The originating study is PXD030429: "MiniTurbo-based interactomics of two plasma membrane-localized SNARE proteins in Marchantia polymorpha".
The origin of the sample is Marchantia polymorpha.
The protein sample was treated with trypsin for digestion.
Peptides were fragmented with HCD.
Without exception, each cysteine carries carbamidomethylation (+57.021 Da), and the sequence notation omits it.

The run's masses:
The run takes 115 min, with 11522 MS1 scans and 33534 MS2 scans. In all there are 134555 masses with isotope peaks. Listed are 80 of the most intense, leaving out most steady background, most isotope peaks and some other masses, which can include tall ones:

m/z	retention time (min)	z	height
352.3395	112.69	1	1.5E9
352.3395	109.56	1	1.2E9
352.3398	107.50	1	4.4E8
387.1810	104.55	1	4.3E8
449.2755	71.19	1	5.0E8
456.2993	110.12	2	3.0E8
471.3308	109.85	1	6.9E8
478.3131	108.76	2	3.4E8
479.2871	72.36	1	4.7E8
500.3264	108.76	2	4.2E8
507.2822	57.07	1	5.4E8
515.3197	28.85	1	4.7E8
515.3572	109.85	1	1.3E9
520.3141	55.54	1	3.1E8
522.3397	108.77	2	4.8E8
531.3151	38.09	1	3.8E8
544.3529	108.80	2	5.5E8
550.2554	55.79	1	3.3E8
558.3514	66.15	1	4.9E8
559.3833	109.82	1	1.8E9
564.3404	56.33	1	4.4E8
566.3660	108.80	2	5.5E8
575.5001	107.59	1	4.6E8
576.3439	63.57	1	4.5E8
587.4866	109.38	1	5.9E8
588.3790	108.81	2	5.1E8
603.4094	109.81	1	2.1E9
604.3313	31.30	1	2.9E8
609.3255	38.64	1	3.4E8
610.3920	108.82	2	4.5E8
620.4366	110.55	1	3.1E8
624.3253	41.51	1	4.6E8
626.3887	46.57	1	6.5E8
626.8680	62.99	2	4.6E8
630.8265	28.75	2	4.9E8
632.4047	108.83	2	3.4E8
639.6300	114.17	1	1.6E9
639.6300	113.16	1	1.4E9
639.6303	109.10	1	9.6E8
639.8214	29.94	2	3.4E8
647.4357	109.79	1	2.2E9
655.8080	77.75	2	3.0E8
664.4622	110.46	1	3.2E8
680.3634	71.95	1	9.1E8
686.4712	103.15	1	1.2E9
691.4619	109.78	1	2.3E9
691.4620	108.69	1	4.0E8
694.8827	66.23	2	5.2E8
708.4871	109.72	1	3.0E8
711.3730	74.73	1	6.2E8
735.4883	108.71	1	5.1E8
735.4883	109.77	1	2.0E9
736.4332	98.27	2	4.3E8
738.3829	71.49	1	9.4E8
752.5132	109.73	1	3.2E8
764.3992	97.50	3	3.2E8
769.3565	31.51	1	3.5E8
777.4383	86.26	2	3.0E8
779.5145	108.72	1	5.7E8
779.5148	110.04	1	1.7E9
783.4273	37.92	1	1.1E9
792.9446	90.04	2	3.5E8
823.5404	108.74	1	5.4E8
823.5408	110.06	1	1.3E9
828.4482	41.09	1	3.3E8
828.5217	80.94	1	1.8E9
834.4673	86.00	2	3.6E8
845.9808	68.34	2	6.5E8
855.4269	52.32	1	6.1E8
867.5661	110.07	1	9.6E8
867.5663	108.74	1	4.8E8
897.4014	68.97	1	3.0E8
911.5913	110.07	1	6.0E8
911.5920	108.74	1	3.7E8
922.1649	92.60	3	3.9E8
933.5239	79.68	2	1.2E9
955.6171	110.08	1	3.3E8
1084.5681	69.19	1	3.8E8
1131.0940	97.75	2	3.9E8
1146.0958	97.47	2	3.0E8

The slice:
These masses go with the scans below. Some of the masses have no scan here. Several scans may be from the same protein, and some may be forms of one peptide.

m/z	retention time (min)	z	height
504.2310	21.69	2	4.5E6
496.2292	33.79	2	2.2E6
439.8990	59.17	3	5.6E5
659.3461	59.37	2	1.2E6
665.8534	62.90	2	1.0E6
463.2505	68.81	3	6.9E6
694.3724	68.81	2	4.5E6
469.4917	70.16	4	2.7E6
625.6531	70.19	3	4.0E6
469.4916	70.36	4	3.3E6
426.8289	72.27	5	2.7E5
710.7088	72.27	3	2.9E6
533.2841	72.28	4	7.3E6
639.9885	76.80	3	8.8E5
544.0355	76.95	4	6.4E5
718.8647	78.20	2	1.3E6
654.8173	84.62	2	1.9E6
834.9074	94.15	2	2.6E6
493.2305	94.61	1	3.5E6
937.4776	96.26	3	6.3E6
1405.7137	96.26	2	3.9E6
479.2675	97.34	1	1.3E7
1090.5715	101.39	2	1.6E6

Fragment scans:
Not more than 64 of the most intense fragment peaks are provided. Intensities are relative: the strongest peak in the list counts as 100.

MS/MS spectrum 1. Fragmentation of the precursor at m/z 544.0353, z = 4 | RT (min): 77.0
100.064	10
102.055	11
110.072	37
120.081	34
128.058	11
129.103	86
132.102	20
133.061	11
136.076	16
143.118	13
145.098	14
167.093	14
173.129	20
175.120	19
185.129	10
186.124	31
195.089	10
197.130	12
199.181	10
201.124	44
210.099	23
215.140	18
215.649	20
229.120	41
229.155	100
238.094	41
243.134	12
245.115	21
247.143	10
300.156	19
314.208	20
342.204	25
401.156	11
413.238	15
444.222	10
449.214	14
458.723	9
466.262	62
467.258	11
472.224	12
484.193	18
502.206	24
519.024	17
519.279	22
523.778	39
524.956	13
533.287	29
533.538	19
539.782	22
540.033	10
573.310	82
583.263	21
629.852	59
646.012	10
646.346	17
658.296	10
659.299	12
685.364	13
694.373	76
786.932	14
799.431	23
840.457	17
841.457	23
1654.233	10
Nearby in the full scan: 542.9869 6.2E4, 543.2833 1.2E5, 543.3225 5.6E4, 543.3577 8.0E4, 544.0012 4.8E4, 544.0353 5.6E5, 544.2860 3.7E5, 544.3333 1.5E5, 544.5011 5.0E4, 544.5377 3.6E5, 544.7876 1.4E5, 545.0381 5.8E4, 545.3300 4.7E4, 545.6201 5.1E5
Best candidate: (carb)-GHYTVGKEIVDLCLDRVR (strong, 85%)
Protein: Tubulin alpha chain (MARPO_0083s0058, A0A2R6WJR0)
Fragment annotation: 102.06 immonium E | 110.07 immonium H | 136.08 immonium Y | 173.13 int TV-CO | 175.12 y1 | 186.12 int GK | 201.12 int TV | 210.10 a2 | 215.14 int EI-CO | 215.65 y3 2+ | 229.12 int DL | 238.09 b2 | 243.13 int EI | 342.20 int EIV | 401.16 b3 | 449.21 b8-H2O 2+ | 466.26 y7 2+ | 484.19 b4-H2O | 502.21 b4 | 523.78 y8 2+ | 524.96 y13 3+ | 539.78 p-NH3 4+ | 540.03 p-NH3 4+ iso1 | 573.31 y9 2+ | 583.26 b5-H2O | 629.85 y10 2+ | 646.01 y16 3+ | 646.35 y16 3+ iso1 | 658.30 b6 | 685.36 y11-H2O 2+ | 694.37 y11 2+ | 786.93 y13 2+

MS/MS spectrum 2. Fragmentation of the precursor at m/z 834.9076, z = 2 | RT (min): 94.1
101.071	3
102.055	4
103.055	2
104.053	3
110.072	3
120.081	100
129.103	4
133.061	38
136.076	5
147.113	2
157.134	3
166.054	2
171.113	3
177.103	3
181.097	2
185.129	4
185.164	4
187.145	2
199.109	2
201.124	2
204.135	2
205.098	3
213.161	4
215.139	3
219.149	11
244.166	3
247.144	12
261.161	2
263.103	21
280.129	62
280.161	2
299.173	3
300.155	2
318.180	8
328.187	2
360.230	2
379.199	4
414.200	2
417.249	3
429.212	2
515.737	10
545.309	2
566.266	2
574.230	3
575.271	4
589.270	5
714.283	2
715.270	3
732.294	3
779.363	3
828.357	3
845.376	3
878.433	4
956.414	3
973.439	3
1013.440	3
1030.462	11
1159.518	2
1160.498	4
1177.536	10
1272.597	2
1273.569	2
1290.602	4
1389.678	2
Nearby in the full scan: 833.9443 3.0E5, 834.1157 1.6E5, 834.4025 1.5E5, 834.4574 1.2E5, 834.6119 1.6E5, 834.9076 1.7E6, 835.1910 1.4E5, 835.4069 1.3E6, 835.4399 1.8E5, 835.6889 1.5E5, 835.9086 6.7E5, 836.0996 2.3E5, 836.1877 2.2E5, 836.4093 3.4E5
Best candidate: LADNCTGLQGFLVFN (very strong, 99%)
Protein: Tubulin alpha chain (MARPO_0083s0058, A0A2R6WJR0)
Fragment annotation: 101.07 immonium Q | 120.08 immonium F | 133.06 y1 | 157.13 a2 | 171.11 int GL | 177.10 int GF-CO | 185.13 b2 | 185.16 int LV-CO | 205.10 int GF | 213.16 int LV | 219.15 int VF-CO | 247.14 int VF | 261.16 int FL | 263.10 y2-NH3 | 280.13 y2 | 299.17 int GLQ | 300.16 b3 | 318.18 int GFL | 360.23 int FLV | 379.20 y3 | 414.20 b4 | 417.25 int GFLV | 574.23 b5 | 714.28 b7-H2O | 715.27 b7-NH3 | 732.29 b7 | 828.36 b8-NH3 | 845.38 b8 | 956.41 b9-NH3 | 973.44 b9 | 1013.44 b10-NH3 | 1030.46 b10 | 1159.52 b11-H2O | 1160.50 b11-NH3 | 1177.54 b11 | 1272.60 b12-H2O | 1273.57 b12-NH3 | 1290.60 b12 | 1389.68 b13

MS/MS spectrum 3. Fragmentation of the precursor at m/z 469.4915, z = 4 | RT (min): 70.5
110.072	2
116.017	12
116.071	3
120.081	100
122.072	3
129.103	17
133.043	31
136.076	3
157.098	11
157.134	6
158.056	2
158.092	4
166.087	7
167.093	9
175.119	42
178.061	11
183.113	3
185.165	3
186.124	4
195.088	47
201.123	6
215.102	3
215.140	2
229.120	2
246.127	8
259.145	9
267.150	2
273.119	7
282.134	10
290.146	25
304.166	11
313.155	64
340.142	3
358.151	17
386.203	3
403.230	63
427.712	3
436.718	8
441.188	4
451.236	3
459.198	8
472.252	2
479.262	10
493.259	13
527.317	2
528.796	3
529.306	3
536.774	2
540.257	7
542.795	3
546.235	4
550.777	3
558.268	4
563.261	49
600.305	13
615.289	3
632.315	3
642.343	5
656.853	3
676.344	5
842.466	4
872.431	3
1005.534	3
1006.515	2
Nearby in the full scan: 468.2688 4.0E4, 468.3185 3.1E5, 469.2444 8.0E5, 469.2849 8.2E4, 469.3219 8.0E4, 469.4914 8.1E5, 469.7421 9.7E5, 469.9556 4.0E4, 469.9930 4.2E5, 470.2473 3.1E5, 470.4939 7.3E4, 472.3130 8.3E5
Best candidate: GHYTVGKEIVDLCLDR (very strong, 99%)
Protein: Tubulin alpha chain (MARPO_0083s0058, A0A2R6WJR0)
Fragment annotation: 110.07 immonium H | 129.10 int VG-CO | 133.04 immonium C(cam) | 136.08 immonium Y | 157.10 int VG | 158.09 y1-NH3 | 167.09 a2 | 175.12 y1 | 183.11 int TV-H2O | 186.12 int GK | 195.09 b2 | 201.12 int TV | 215.10 int VD | 229.12 int DL | 273.12 y2-NH3 | 282.13 y4 2+ | 290.15 y2 | 340.14 b3-H2O | 358.15 b3 | 386.20 y3-NH3 | 403.23 y3 | 427.71 b8-H2O 2+ | 436.72 b8 2+ | 441.19 b4-H2O | 459.20 b4 | 493.26 b9 2+ | 540.26 b5-H2O | 542.80 b10 2+ | 546.24 y4-NH3 | 558.27 b5 | 563.26 y4 | 600.31 b11 2+ | 615.29 b6 | 656.85 b12 2+ | 676.34 y5 | 872.43 b8

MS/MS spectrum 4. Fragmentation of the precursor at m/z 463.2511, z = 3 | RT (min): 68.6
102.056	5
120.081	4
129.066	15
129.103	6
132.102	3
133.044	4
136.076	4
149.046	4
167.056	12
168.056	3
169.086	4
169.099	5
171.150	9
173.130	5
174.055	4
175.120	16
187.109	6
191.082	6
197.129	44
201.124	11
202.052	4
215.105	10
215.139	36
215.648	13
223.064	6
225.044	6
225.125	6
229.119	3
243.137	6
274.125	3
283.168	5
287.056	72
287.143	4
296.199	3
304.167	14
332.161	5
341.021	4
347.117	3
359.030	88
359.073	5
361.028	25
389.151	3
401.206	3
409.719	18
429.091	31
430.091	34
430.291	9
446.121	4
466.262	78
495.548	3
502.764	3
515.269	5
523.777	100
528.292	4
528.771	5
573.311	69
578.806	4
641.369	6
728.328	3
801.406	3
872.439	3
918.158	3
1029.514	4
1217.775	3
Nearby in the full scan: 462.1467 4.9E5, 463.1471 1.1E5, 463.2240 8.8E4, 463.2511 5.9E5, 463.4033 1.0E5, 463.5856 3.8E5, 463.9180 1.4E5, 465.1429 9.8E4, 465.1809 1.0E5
Compared with scan 1, this peptide measures about 785.38 Da lighter. The peaks in common include scan 1's y1, y3 2+, y7 2+, y8 2+ and y9 2+.
Best candidate: EIVDLCLDRVR (very strong, 99%)
Protein: Tubulin alpha chain (MARPO_0083s0058, A0A2R6WJR0)
Fragment annotation: 102.06 a1 | 133.04 immonium C(cam) | 175.12 y1 | 187.11 int VD-CO | 201.12 int DL-CO | 215.11 int VD | 215.14 a2 | 215.65 y3 2+ | 225.13 b2-H2O | 229.12 int DL | 243.14 b2 | 274.13 int LC | 389.15 int DLC | 401.21 y6-NH3 2+ | 409.72 y6 2+ | 430.29 y3 | 466.26 y7 2+ | 523.78 y8 2+ | 528.29 y4-NH3 | 573.31 y9 2+ | 641.37 y5-NH3 | 801.41 y6-NH3 | 1029.51 y8-NH3

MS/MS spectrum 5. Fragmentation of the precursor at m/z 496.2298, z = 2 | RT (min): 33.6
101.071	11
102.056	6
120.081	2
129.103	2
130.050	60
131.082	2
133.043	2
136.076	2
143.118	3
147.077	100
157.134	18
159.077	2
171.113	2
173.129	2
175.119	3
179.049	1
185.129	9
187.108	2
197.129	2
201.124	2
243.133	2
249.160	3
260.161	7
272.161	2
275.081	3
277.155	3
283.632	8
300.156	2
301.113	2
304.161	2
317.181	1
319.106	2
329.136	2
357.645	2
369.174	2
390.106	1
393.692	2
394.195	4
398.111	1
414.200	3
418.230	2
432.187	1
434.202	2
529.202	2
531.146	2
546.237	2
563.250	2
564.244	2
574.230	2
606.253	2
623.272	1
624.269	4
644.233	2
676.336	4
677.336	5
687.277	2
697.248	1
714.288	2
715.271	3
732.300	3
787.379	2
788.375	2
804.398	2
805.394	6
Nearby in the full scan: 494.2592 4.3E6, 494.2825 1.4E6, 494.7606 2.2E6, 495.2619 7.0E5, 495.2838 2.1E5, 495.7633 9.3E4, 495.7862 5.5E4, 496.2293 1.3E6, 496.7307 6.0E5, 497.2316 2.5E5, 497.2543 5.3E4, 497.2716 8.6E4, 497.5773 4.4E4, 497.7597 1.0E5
Relative to scan 2, this peptide measures about 677.36 Da lighter. The peaks in common include scan 2's b2, b3, b4, b5 and b7.
Best candidate: LADNCTGLQ (very strong, 99%)
Protein: Tubulin alpha chain (MARPO_0083s0058, A0A2R6WJR0)
Fragment annotation: 101.07 immonium Q | 130.05 y1-NH3 | 131.08 int TG-CO | 133.04 immonium C(cam) | 143.12 int GL-CO | 147.08 y1 | 157.13 a2 | 159.08 int TG | 171.11 int GL | 185.13 b2 | 243.13 y2-NH3 | 260.16 y2 | 272.16 a3 | 275.08 int NC | 300.16 b3 | 301.11 int ADN | 317.18 y3 | 319.11 int CTG | 390.11 int DNC | 414.20 b4 | 418.23 y4 | 546.24 a5 | 574.23 b5 | 714.29 b7-H2O | 715.27 b7-NH3 | 732.30 b7

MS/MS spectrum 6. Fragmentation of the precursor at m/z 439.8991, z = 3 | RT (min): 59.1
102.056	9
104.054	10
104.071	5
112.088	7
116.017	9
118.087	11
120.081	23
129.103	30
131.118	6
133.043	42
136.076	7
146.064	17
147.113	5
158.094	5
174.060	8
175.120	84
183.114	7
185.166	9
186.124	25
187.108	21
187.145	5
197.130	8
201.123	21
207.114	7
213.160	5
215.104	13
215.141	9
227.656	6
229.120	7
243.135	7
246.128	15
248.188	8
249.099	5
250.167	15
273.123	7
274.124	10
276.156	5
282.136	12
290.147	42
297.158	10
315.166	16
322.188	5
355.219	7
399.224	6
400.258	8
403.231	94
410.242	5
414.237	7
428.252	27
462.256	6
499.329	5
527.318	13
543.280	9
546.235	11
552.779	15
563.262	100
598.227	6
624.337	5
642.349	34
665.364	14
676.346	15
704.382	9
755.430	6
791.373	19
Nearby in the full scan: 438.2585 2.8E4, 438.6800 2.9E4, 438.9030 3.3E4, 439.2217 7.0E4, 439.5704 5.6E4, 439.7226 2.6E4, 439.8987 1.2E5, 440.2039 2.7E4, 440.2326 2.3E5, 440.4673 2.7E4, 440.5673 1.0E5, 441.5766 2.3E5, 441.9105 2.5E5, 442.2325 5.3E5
Compared with scan 3, this peptide measures about 557.26 Da lighter. Recurring here: that scan's y1, y2, y3, y4, y4 2+ and y5. Moved by the same mass: scan 3's b8 to 315.17 (b3 here).
Best candidate: GKEIVDLCLDR (very strong, 99%)
Protein: Tubulin alpha chain (MARPO_0083s0058, A0A2R6WJR0)
Fragment annotation: 102.06 immonium E | 112.09 immonium R-NH3 | 133.04 immonium C(cam) | 158.09 y1-NH3 | 175.12 y1 | 185.17 int IV-CO | 186.12 b2 | 187.11 int VD-CO | 201.12 int DL-CO | 213.16 int IV | 215.10 int VD | 215.14 int EI-CO | 229.12 int DL | 243.14 int EI | 246.13 int LC-CO | 273.12 y2-NH3 | 274.12 int LC | 282.14 y4 2+ | 290.15 y2 | 297.16 b3-H2O | 315.17 b3 | 400.26 a4 | 403.23 y3 | 410.24 b4-H2O | 428.25 b4 | 499.33 a5 | 527.32 b5 | 546.24 y4-NH3 | 563.26 y4 | 624.34 b6-H2O | 642.35 b6 | 676.35 y5 | 755.43 b7 | 791.37 y6

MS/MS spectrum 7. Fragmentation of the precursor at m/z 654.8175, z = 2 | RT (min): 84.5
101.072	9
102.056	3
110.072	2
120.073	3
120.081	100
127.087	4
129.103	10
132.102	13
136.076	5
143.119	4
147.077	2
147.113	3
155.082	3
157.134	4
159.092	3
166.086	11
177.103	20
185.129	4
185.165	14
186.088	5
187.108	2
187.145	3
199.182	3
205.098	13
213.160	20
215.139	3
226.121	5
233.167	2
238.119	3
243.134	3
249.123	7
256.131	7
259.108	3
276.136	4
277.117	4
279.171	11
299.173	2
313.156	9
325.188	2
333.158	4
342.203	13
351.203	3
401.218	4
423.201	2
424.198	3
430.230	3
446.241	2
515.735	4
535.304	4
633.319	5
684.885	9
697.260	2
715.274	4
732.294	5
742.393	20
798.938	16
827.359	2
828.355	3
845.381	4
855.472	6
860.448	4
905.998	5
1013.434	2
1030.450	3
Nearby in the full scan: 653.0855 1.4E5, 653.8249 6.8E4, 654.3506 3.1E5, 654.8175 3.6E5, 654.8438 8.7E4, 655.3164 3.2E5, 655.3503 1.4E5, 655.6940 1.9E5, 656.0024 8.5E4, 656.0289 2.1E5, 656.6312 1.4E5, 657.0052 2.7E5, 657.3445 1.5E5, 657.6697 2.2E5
Compared with scan 2, this peptide measures about 360.18 Da lighter. Shared peaks include scan 2's b2, b7, b8 and b10.
Best candidate: LADNCTGLQGFL (moderate, 80%)
Protein: Tubulin alpha chain (MARPO_0083s0058, A0A2R6WJR0), if the peptide is right
Fragment annotation: 101.07 immonium Q | 120.08 immonium F | 132.10 y1 | 157.13 a2 | 185.13 b2 | 279.17 y2 | 299.17 int GLQ | 333.16 int QGF | 446.24 y4-H2O | 715.27 b7-NH3 | 732.29 b7 | 827.36 b8-H2O | 828.36 b8-NH3 | 845.38 b8 | 1013.43 b10-NH3 | 1030.45 b10

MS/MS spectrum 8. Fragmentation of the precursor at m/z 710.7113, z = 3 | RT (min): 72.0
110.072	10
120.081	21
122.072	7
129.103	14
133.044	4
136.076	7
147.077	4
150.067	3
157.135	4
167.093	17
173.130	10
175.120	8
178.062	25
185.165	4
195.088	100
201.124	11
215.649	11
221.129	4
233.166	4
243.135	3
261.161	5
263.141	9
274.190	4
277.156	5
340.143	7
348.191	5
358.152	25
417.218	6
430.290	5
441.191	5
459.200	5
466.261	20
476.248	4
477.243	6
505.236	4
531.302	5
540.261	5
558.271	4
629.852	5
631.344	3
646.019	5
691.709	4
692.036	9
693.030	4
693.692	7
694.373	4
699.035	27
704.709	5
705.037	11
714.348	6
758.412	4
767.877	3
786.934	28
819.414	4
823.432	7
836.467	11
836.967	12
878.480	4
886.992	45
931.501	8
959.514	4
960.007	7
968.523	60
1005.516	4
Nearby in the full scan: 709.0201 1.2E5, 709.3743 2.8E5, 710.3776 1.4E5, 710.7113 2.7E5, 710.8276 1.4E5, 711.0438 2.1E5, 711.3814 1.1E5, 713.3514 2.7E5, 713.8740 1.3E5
Compared with scan 1, the neutral mass is about 43.00 Da lighter. Shared peaks include that scan's y1, y3 2+, y7 2+, y10 2+, y11 2+, y13 2+ and y16 3+. Shifted by that mass: scan 1's b2 to 195.09, b3 to 358.15, b4 to 459.20.
Best candidate: GHYTVGKEIVDLCLDRVR (very strong, 99%)
Protein: Tubulin alpha chain (MARPO_0083s0058, A0A2R6WJR0)
Fragment annotation: 110.07 immonium H | 133.04 immonium C(cam) | 136.08 immonium Y | 167.09 a2 | 173.13 int TV-CO | 175.12 y1 | 195.09 b2 | 201.12 int TV | 215.65 y3 2+ | 243.14 int EI | 274.19 y2 | 340.14 b3-H2O | 358.15 b3 | 430.29 y3 | 441.19 b4-H2O | 459.20 b4 | 466.26 y7 2+ | 540.26 b5-H2O | 558.27 b5 | 629.85 y10 2+ | 646.02 y16 3+ | 691.71 y17 3+ | 694.37 y11 2+ | 704.71 p-H2O 3+ | 705.04 p-NH3 3+ | 786.93 y13 2+ | 836.47 y14 2+ | 836.97 y14 2+ iso1 | 878.48 y15-NH3 2+ | 886.99 y15 2+ | 959.51 y16-H2O 2+ | 960.01 y16-NH3 2+ | 968.52 y16 2+

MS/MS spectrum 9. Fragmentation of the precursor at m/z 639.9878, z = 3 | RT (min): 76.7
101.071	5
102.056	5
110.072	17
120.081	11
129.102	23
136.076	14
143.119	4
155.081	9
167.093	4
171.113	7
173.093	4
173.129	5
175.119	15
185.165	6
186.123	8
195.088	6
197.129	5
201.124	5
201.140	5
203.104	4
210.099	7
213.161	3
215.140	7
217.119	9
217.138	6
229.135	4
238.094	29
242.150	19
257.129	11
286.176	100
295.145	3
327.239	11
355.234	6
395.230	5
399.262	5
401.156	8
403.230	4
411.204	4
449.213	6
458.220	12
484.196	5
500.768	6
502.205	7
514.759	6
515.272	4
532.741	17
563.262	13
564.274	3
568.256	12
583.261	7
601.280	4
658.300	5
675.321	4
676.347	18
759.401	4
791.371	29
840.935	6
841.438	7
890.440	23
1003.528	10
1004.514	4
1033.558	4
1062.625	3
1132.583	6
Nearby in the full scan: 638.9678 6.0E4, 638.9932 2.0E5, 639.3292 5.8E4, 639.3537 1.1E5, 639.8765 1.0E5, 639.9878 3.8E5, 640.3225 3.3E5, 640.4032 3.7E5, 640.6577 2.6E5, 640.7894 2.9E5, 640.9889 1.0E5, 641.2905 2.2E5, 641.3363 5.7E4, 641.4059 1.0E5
Compared with scan 3, the neutral mass is about 43.00 Da heavier. The peaks in common include that scan's y1, y3, y4 and y5. Shifted by that mass: that scan's b2 to 238.09, b3 to 401.16, b4 to 502.21, b5 to 601.28, b6 to 658.30.
Best candidate: (carb)-GHYTVGKEIVDLCLDR (strong, 85%)
Protein: Tubulin alpha chain (MARPO_0083s0058, A0A2R6WJR0)
Fragment annotation: 102.06 immonium E | 110.07 immonium H | 136.08 immonium Y | 173.13 int TV-CO | 175.12 y1 | 185.17 int IV-CO | 186.12 int GK | 201.12 int TV | 210.10 a2 | 213.16 int IV | 238.09 b2 | 401.16 b3 | 403.23 y3 | 449.21 b8-H2O 2+ | 458.22 b8 2+ | 484.20 b4-H2O | 502.21 b4 | 514.76 b9 2+ | 563.26 y4 | 583.26 b5-H2O | 601.28 b5 | 658.30 b6 | 676.35 y5 | 759.40 y13 2+ | 791.37 y6 | 840.94 y14 2+ | 841.44 y14 2+ iso1 | 890.44 y7 | 1003.53 y8

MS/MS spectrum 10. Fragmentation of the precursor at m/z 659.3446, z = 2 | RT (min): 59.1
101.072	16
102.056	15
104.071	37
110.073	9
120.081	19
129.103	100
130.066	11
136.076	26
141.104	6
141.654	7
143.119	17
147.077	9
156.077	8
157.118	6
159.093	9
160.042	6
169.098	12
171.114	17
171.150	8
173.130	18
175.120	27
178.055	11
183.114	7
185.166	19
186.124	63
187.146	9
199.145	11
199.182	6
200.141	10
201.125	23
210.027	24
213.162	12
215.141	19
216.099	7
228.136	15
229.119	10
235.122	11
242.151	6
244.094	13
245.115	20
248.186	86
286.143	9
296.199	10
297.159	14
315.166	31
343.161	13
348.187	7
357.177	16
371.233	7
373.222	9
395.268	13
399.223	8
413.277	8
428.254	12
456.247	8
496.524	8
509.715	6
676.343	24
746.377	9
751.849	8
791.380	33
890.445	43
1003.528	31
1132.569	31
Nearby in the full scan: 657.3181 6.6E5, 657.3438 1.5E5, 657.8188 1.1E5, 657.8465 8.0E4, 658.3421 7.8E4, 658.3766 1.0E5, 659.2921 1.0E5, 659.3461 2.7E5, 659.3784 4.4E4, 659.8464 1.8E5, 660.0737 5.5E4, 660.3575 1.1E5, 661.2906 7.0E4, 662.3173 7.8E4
Same neutral mass as scan 6, at another charge and at about the same time. Recurring here: that scan's b2, b3, b4, y1, y5 and y6.
Best candidate: GKEIVDLCLDR (very strong, 99%)
Protein: Tubulin alpha chain (MARPO_0083s0058, A0A2R6WJR0)
Fragment annotation: 102.06 immonium E | 169.10 b2-NH3 | 175.12 y1 | 186.12 b2 | 297.16 b3-H2O | 315.17 b3 | 371.23 int KEI | 428.25 b4 | 676.34 y5 | 791.38 y6 | 890.45 y7 | 1003.53 y8 | 1132.57 y9

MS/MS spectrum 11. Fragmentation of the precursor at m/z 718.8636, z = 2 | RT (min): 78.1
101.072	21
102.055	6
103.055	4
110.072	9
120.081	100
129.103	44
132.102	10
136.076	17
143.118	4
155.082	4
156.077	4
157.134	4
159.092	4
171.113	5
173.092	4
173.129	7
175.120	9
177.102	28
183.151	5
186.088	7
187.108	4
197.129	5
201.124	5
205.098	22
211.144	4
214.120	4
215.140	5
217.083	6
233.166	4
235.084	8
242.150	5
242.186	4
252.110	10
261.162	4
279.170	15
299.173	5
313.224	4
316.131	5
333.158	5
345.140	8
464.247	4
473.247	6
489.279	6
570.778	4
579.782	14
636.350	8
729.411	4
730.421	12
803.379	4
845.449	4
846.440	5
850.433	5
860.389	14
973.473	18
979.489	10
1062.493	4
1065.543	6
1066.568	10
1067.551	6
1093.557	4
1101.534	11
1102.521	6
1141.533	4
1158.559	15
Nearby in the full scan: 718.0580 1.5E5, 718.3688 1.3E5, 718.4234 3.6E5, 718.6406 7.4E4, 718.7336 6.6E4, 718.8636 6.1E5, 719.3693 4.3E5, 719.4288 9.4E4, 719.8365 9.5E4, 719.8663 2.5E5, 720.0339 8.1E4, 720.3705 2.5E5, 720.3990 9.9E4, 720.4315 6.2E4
Best candidate: KLADNCTGLQGFL (very strong, 99%)
Protein: Tubulin alpha chain (MARPO_0083s0058, A0A2R6WJR0)
Fragment annotation: 101.07 immonium Q | 120.08 immonium F | 132.10 y1 | 242.19 b2 | 279.17 y2 | 299.17 int GLQ | 313.22 b3 | 333.16 int QGF | 464.25 y4 | 570.78 b11-H2O 2+ | 579.78 b11 2+ | 803.38 b7 | 860.39 b8 | 973.47 b9 | 1101.53 b10 | 1141.53 b11-NH3 | 1158.56 b11

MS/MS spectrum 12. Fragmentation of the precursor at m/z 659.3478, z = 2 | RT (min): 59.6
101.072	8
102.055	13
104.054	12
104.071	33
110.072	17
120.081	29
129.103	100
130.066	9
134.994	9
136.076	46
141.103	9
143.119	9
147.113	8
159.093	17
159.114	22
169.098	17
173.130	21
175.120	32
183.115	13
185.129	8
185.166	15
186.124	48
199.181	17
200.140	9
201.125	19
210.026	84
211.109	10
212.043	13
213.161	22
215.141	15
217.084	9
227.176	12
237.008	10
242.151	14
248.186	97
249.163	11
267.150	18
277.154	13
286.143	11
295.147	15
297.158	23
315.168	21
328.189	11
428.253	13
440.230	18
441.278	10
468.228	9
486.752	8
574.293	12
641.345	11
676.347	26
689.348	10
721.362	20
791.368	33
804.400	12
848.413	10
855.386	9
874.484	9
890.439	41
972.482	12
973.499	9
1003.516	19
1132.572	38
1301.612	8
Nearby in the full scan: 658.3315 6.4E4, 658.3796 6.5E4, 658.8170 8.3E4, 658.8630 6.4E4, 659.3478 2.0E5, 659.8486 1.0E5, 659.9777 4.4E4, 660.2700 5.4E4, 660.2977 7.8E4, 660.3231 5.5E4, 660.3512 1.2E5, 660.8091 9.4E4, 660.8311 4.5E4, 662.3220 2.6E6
The same neutral mass as scan 6, in a different charge state and at about the same time. Recurring here: that scan's b2, b3, b4, y1, y5 and y6.
Best candidate: GKEIVDLCLDR (very strong, 99%)
Protein: Tubulin alpha chain (MARPO_0083s0058, A0A2R6WJR0)
Fragment annotation: 102.06 immonium E | 169.10 b2-NH3 | 175.12 y1 | 186.12 b2 | 297.16 b3-H2O | 315.17 b3 | 328.19 int IVD | 428.25 b4 | 676.35 y5 | 791.37 y6 | 890.44 y7 | 1003.52 y8 | 1132.57 y9

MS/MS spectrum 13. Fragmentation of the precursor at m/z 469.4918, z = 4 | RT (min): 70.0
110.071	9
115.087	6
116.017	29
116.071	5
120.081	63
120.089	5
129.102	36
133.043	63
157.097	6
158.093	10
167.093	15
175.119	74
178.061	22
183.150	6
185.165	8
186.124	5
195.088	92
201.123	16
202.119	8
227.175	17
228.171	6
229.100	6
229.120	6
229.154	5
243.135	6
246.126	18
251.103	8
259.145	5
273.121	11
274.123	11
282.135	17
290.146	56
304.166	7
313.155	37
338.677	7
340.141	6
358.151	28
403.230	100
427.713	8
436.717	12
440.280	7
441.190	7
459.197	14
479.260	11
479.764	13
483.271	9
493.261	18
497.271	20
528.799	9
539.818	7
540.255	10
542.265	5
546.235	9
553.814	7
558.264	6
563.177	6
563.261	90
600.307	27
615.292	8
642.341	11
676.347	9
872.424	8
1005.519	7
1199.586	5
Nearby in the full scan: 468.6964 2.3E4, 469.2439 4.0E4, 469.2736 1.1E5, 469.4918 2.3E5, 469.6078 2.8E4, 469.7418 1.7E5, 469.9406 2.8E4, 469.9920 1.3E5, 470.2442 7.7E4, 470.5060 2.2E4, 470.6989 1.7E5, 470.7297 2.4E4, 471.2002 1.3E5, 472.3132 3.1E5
Same precursor as scan 3. Recurring here: that scan's b9 2+, b11 2+, y1, y2, y3, y4, y4 2+ and y5.
Best candidate: GHYTVGKEIVDLCLDR (very strong, 99%)
Protein: Tubulin alpha chain (MARPO_0083s0058, A0A2R6WJR0)
Fragment annotation: 110.07 immonium H | 129.10 int VG-CO | 133.04 immonium C(cam) | 157.10 int VG | 158.09 y1-NH3 | 167.09 a2 | 175.12 y1 | 186.12 int GK | 195.09 b2 | 201.12 int TV | 202.12 y3 2+ | 229.12 int DL | 243.14 int EI | 246.13 int LC-CO | 273.12 y2-NH3 | 274.12 int LC | 282.14 y4 2+ | 290.15 y2 | 338.68 y5 2+ | 340.14 b3-H2O | 358.15 b3 | 403.23 y3 | 427.71 b8-H2O 2+ | 436.72 b8 2+ | 441.19 b4-H2O | 459.20 b4 | 493.26 b9 2+ | 540.26 b5-H2O | 546.24 y4-NH3 | 558.26 b5 | 563.26 y4 | 600.31 b11 2+ | 615.29 b6 | 676.35 y5 | 872.42 b8

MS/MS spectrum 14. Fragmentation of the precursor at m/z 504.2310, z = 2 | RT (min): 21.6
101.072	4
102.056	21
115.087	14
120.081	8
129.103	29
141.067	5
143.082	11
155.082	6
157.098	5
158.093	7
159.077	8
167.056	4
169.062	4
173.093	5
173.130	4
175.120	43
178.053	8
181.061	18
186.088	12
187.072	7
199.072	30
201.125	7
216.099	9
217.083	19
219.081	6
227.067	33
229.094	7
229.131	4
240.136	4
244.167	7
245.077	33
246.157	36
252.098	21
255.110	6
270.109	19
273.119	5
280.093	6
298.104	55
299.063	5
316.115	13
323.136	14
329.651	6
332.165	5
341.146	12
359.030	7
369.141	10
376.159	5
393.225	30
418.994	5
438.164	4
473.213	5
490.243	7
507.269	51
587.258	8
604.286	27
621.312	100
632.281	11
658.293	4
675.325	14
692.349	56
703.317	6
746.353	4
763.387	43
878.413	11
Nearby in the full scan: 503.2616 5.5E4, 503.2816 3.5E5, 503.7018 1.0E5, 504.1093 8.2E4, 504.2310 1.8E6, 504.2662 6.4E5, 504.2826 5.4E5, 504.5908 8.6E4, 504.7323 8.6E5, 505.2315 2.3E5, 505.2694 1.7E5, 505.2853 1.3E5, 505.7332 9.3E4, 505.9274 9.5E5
Best candidate: EDAANNFAR (very strong, 99%)
Protein: Tubulin alpha chain (MARPO_0083s0058, A0A2R6WJR0)
Fragment annotation: 102.06 a1 | 115.09 int AA-CO | 120.08 immonium F | 143.08 int AA | 158.09 y1-NH3 | 159.08 int DA-CO | 175.12 y1 | 186.09 int AN | 187.07 int DA | 217.08 a2 | 227.07 b2-H2O | 229.09 int NN | 229.13 y2-NH3 | 245.08 b2 | 246.16 y2 | 298.10 b3-H2O | 316.12 b3 | 369.14 b4-H2O | 393.23 y3 | 490.24 y4-NH3 | 507.27 y4 | 604.29 y5-NH3 | 621.31 y5 | 675.33 y6-NH3 | 692.35 y6 | 763.39 y7 | 878.41 y8

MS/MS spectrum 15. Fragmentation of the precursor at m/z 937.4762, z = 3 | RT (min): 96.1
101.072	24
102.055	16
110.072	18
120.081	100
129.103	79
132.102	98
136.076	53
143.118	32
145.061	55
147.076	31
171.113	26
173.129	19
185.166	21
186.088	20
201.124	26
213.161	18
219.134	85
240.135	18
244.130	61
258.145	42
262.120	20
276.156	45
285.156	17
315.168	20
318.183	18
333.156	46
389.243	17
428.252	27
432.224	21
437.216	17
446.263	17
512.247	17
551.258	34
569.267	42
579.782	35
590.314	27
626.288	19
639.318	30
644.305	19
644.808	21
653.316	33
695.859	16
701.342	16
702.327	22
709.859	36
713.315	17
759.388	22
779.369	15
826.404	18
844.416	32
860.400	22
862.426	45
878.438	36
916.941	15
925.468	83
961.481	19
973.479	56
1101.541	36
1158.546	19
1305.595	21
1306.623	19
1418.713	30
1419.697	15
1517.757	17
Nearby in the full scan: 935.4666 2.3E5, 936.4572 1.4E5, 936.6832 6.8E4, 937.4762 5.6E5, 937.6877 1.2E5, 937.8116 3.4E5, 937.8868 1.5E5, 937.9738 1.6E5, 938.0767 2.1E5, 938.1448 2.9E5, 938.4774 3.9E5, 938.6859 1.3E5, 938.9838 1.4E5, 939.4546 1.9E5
Against scan 11, the neutral mass is about 1373.69 Da heavier. Shared peaks include scan 11's b8, b9, b10, b11, b11 2+ and y1.
Best candidate: KLADNCTGLQGFLVFNAVGGGTGSGLGSL (very strong, 99%)
Protein: Tubulin alpha chain (MARPO_0083s0058, A0A2R6WJR0)
Fragment annotation: 101.07 immonium Q | 120.08 immonium F | 132.10 y1 | 143.12 int GL-CO | 145.06 int GS | 171.11 int GL | 185.17 int LV-CO | 186.09 int QG | 201.12 y2-H2O | 213.16 int LV | 219.13 y2 | 258.15 y3-H2O | 262.12 int FN | 276.16 y3 | 285.16 int NAV | 315.17 int GSGL | 318.18 int GFL | 333.16 int QGF | 389.24 y4 | 428.25 b4 | 432.22 int VFNA | 446.26 y5 | 579.78 b11 2+ | 590.31 y7 | 644.31 b12-H2O 2+ | 644.81 b12-NH3 2+ | 653.32 b12 2+ | 701.34 b13-NH3 2+ | 702.33 b6 | 709.86 b13 2+ | 759.39 b14 2+ | 844.42 y11-H2O | 860.40 b8 | 862.43 y11 | 916.94 b17-NH3 2+ | 925.47 b17 2+ | 961.48 y12 | 973.48 b9 | 1101.54 b10 | 1158.55 b11 | 1418.71 b13

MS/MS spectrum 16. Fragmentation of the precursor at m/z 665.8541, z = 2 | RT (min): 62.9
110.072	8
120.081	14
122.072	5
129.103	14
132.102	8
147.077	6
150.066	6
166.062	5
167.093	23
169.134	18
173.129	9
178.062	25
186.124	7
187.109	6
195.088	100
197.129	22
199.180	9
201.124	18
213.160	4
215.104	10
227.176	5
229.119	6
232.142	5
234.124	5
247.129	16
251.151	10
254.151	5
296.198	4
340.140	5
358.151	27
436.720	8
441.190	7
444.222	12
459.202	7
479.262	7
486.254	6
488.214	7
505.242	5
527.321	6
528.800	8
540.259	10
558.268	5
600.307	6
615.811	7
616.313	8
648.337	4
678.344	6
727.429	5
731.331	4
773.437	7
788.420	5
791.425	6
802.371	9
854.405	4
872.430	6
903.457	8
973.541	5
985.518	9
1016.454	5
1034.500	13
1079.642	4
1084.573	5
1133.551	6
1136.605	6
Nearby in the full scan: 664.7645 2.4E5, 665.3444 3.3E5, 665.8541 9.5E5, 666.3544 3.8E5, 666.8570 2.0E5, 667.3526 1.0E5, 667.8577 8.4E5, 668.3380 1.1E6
Against scan 3, the neutral mass is about 544.24 Da lighter. Recurring here: scan 3's b2, b3, b4, b5, b8, b8 2+ and b11 2+. Shifted by that mass: scan 3's y5 to 132.10 (y1 here).
Best candidate: GHYTVGKEIVDL (very strong, 99%)
Protein: Tubulin alpha chain (MARPO_0083s0058, A0A2R6WJR0)
Fragment annotation: 110.07 immonium H | 132.10 y1 | 167.09 a2 | 173.13 int TV-CO | 186.12 int GK | 187.11 int VD-CO | 195.09 b2 | 201.12 int TV | 213.16 int IV | 215.10 int VD | 229.12 y2-H2O | 247.13 y2 | 340.14 b3-H2O | 358.15 b3 | 436.72 b8 2+ | 441.19 b4-H2O | 459.20 b4 | 540.26 b5-H2O | 558.27 b5 | 600.31 b11 2+ | 773.44 y7 | 854.41 b8-H2O | 872.43 b8 | 973.54 y9 | 985.52 b9 | 1084.57 b10 | 1136.61 y10

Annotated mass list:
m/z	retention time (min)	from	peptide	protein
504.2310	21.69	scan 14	EDAANNFAR	Tubulin alpha chain (A0A2R6WJR0)
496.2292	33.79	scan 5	LADNCTGLQ	Tubulin alpha chain (A0A2R6WJR0)
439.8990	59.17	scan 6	GKEIVDLCLDR	Tubulin alpha chain (A0A2R6WJR0)
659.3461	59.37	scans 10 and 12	GKEIVDLCLDR	Tubulin alpha chain (A0A2R6WJR0)
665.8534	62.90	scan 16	GHYTVGKEIVDL	Tubulin alpha chain (A0A2R6WJR0)
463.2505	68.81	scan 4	EIVDLCLDRVR	Tubulin alpha chain (A0A2R6WJR0)
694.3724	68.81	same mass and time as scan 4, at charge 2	EIVDLCLDRVR	Tubulin alpha chain (A0A2R6WJR0)
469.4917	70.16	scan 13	GHYTVGKEIVDLCLDR	Tubulin alpha chain (A0A2R6WJR0)
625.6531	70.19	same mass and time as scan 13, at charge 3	GHYTVGKEIVDLCLDR	Tubulin alpha chain (A0A2R6WJR0)
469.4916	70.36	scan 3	GHYTVGKEIVDLCLDR	Tubulin alpha chain (A0A2R6WJR0)
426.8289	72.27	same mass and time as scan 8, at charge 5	GHYTVGKEIVDLCLDRVR	Tubulin alpha chain (A0A2R6WJR0)
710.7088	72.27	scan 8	GHYTVGKEIVDLCLDRVR	Tubulin alpha chain (A0A2R6WJR0)
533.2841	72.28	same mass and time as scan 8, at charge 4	GHYTVGKEIVDLCLDRVR	Tubulin alpha chain (A0A2R6WJR0)
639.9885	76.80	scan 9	(carb)-GHYTVGKEIVDLCLDR	Tubulin alpha chain (A0A2R6WJR0)
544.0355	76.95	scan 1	(carb)-GHYTVGKEIVDLCLDRVR	Tubulin alpha chain (A0A2R6WJR0)
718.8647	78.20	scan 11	KLADNCTGLQGFL	Tubulin alpha chain (A0A2R6WJR0)
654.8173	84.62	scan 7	LADNCTGLQGFL (uncertain)	Tubulin alpha chain (A0A2R6WJR0), if the peptide is right
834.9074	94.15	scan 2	LADNCTGLQGFLVFN	Tubulin alpha chain (A0A2R6WJR0)
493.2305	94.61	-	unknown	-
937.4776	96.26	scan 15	KLADNCTGLQGFLVFNAVGGGTGSGLGSL	Tubulin alpha chain (A0A2R6WJR0)
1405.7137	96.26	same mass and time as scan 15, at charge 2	KLADNCTGLQGFLVFNAVGGGTGSGLGSL	Tubulin alpha chain (A0A2R6WJR0)
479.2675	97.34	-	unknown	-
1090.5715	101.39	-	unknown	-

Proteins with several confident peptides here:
- Scans 1, 2, 3, 4, 5, 6, 8, 9, 10, 11, 12, 13, 14, 15 and 16: 10 peptides of Tubulin alpha chain (MARPO_0083s0058, A0A2R6WJR0). These scans cover residues 103-158 of its 455 residues. Scan 7 may belong here too.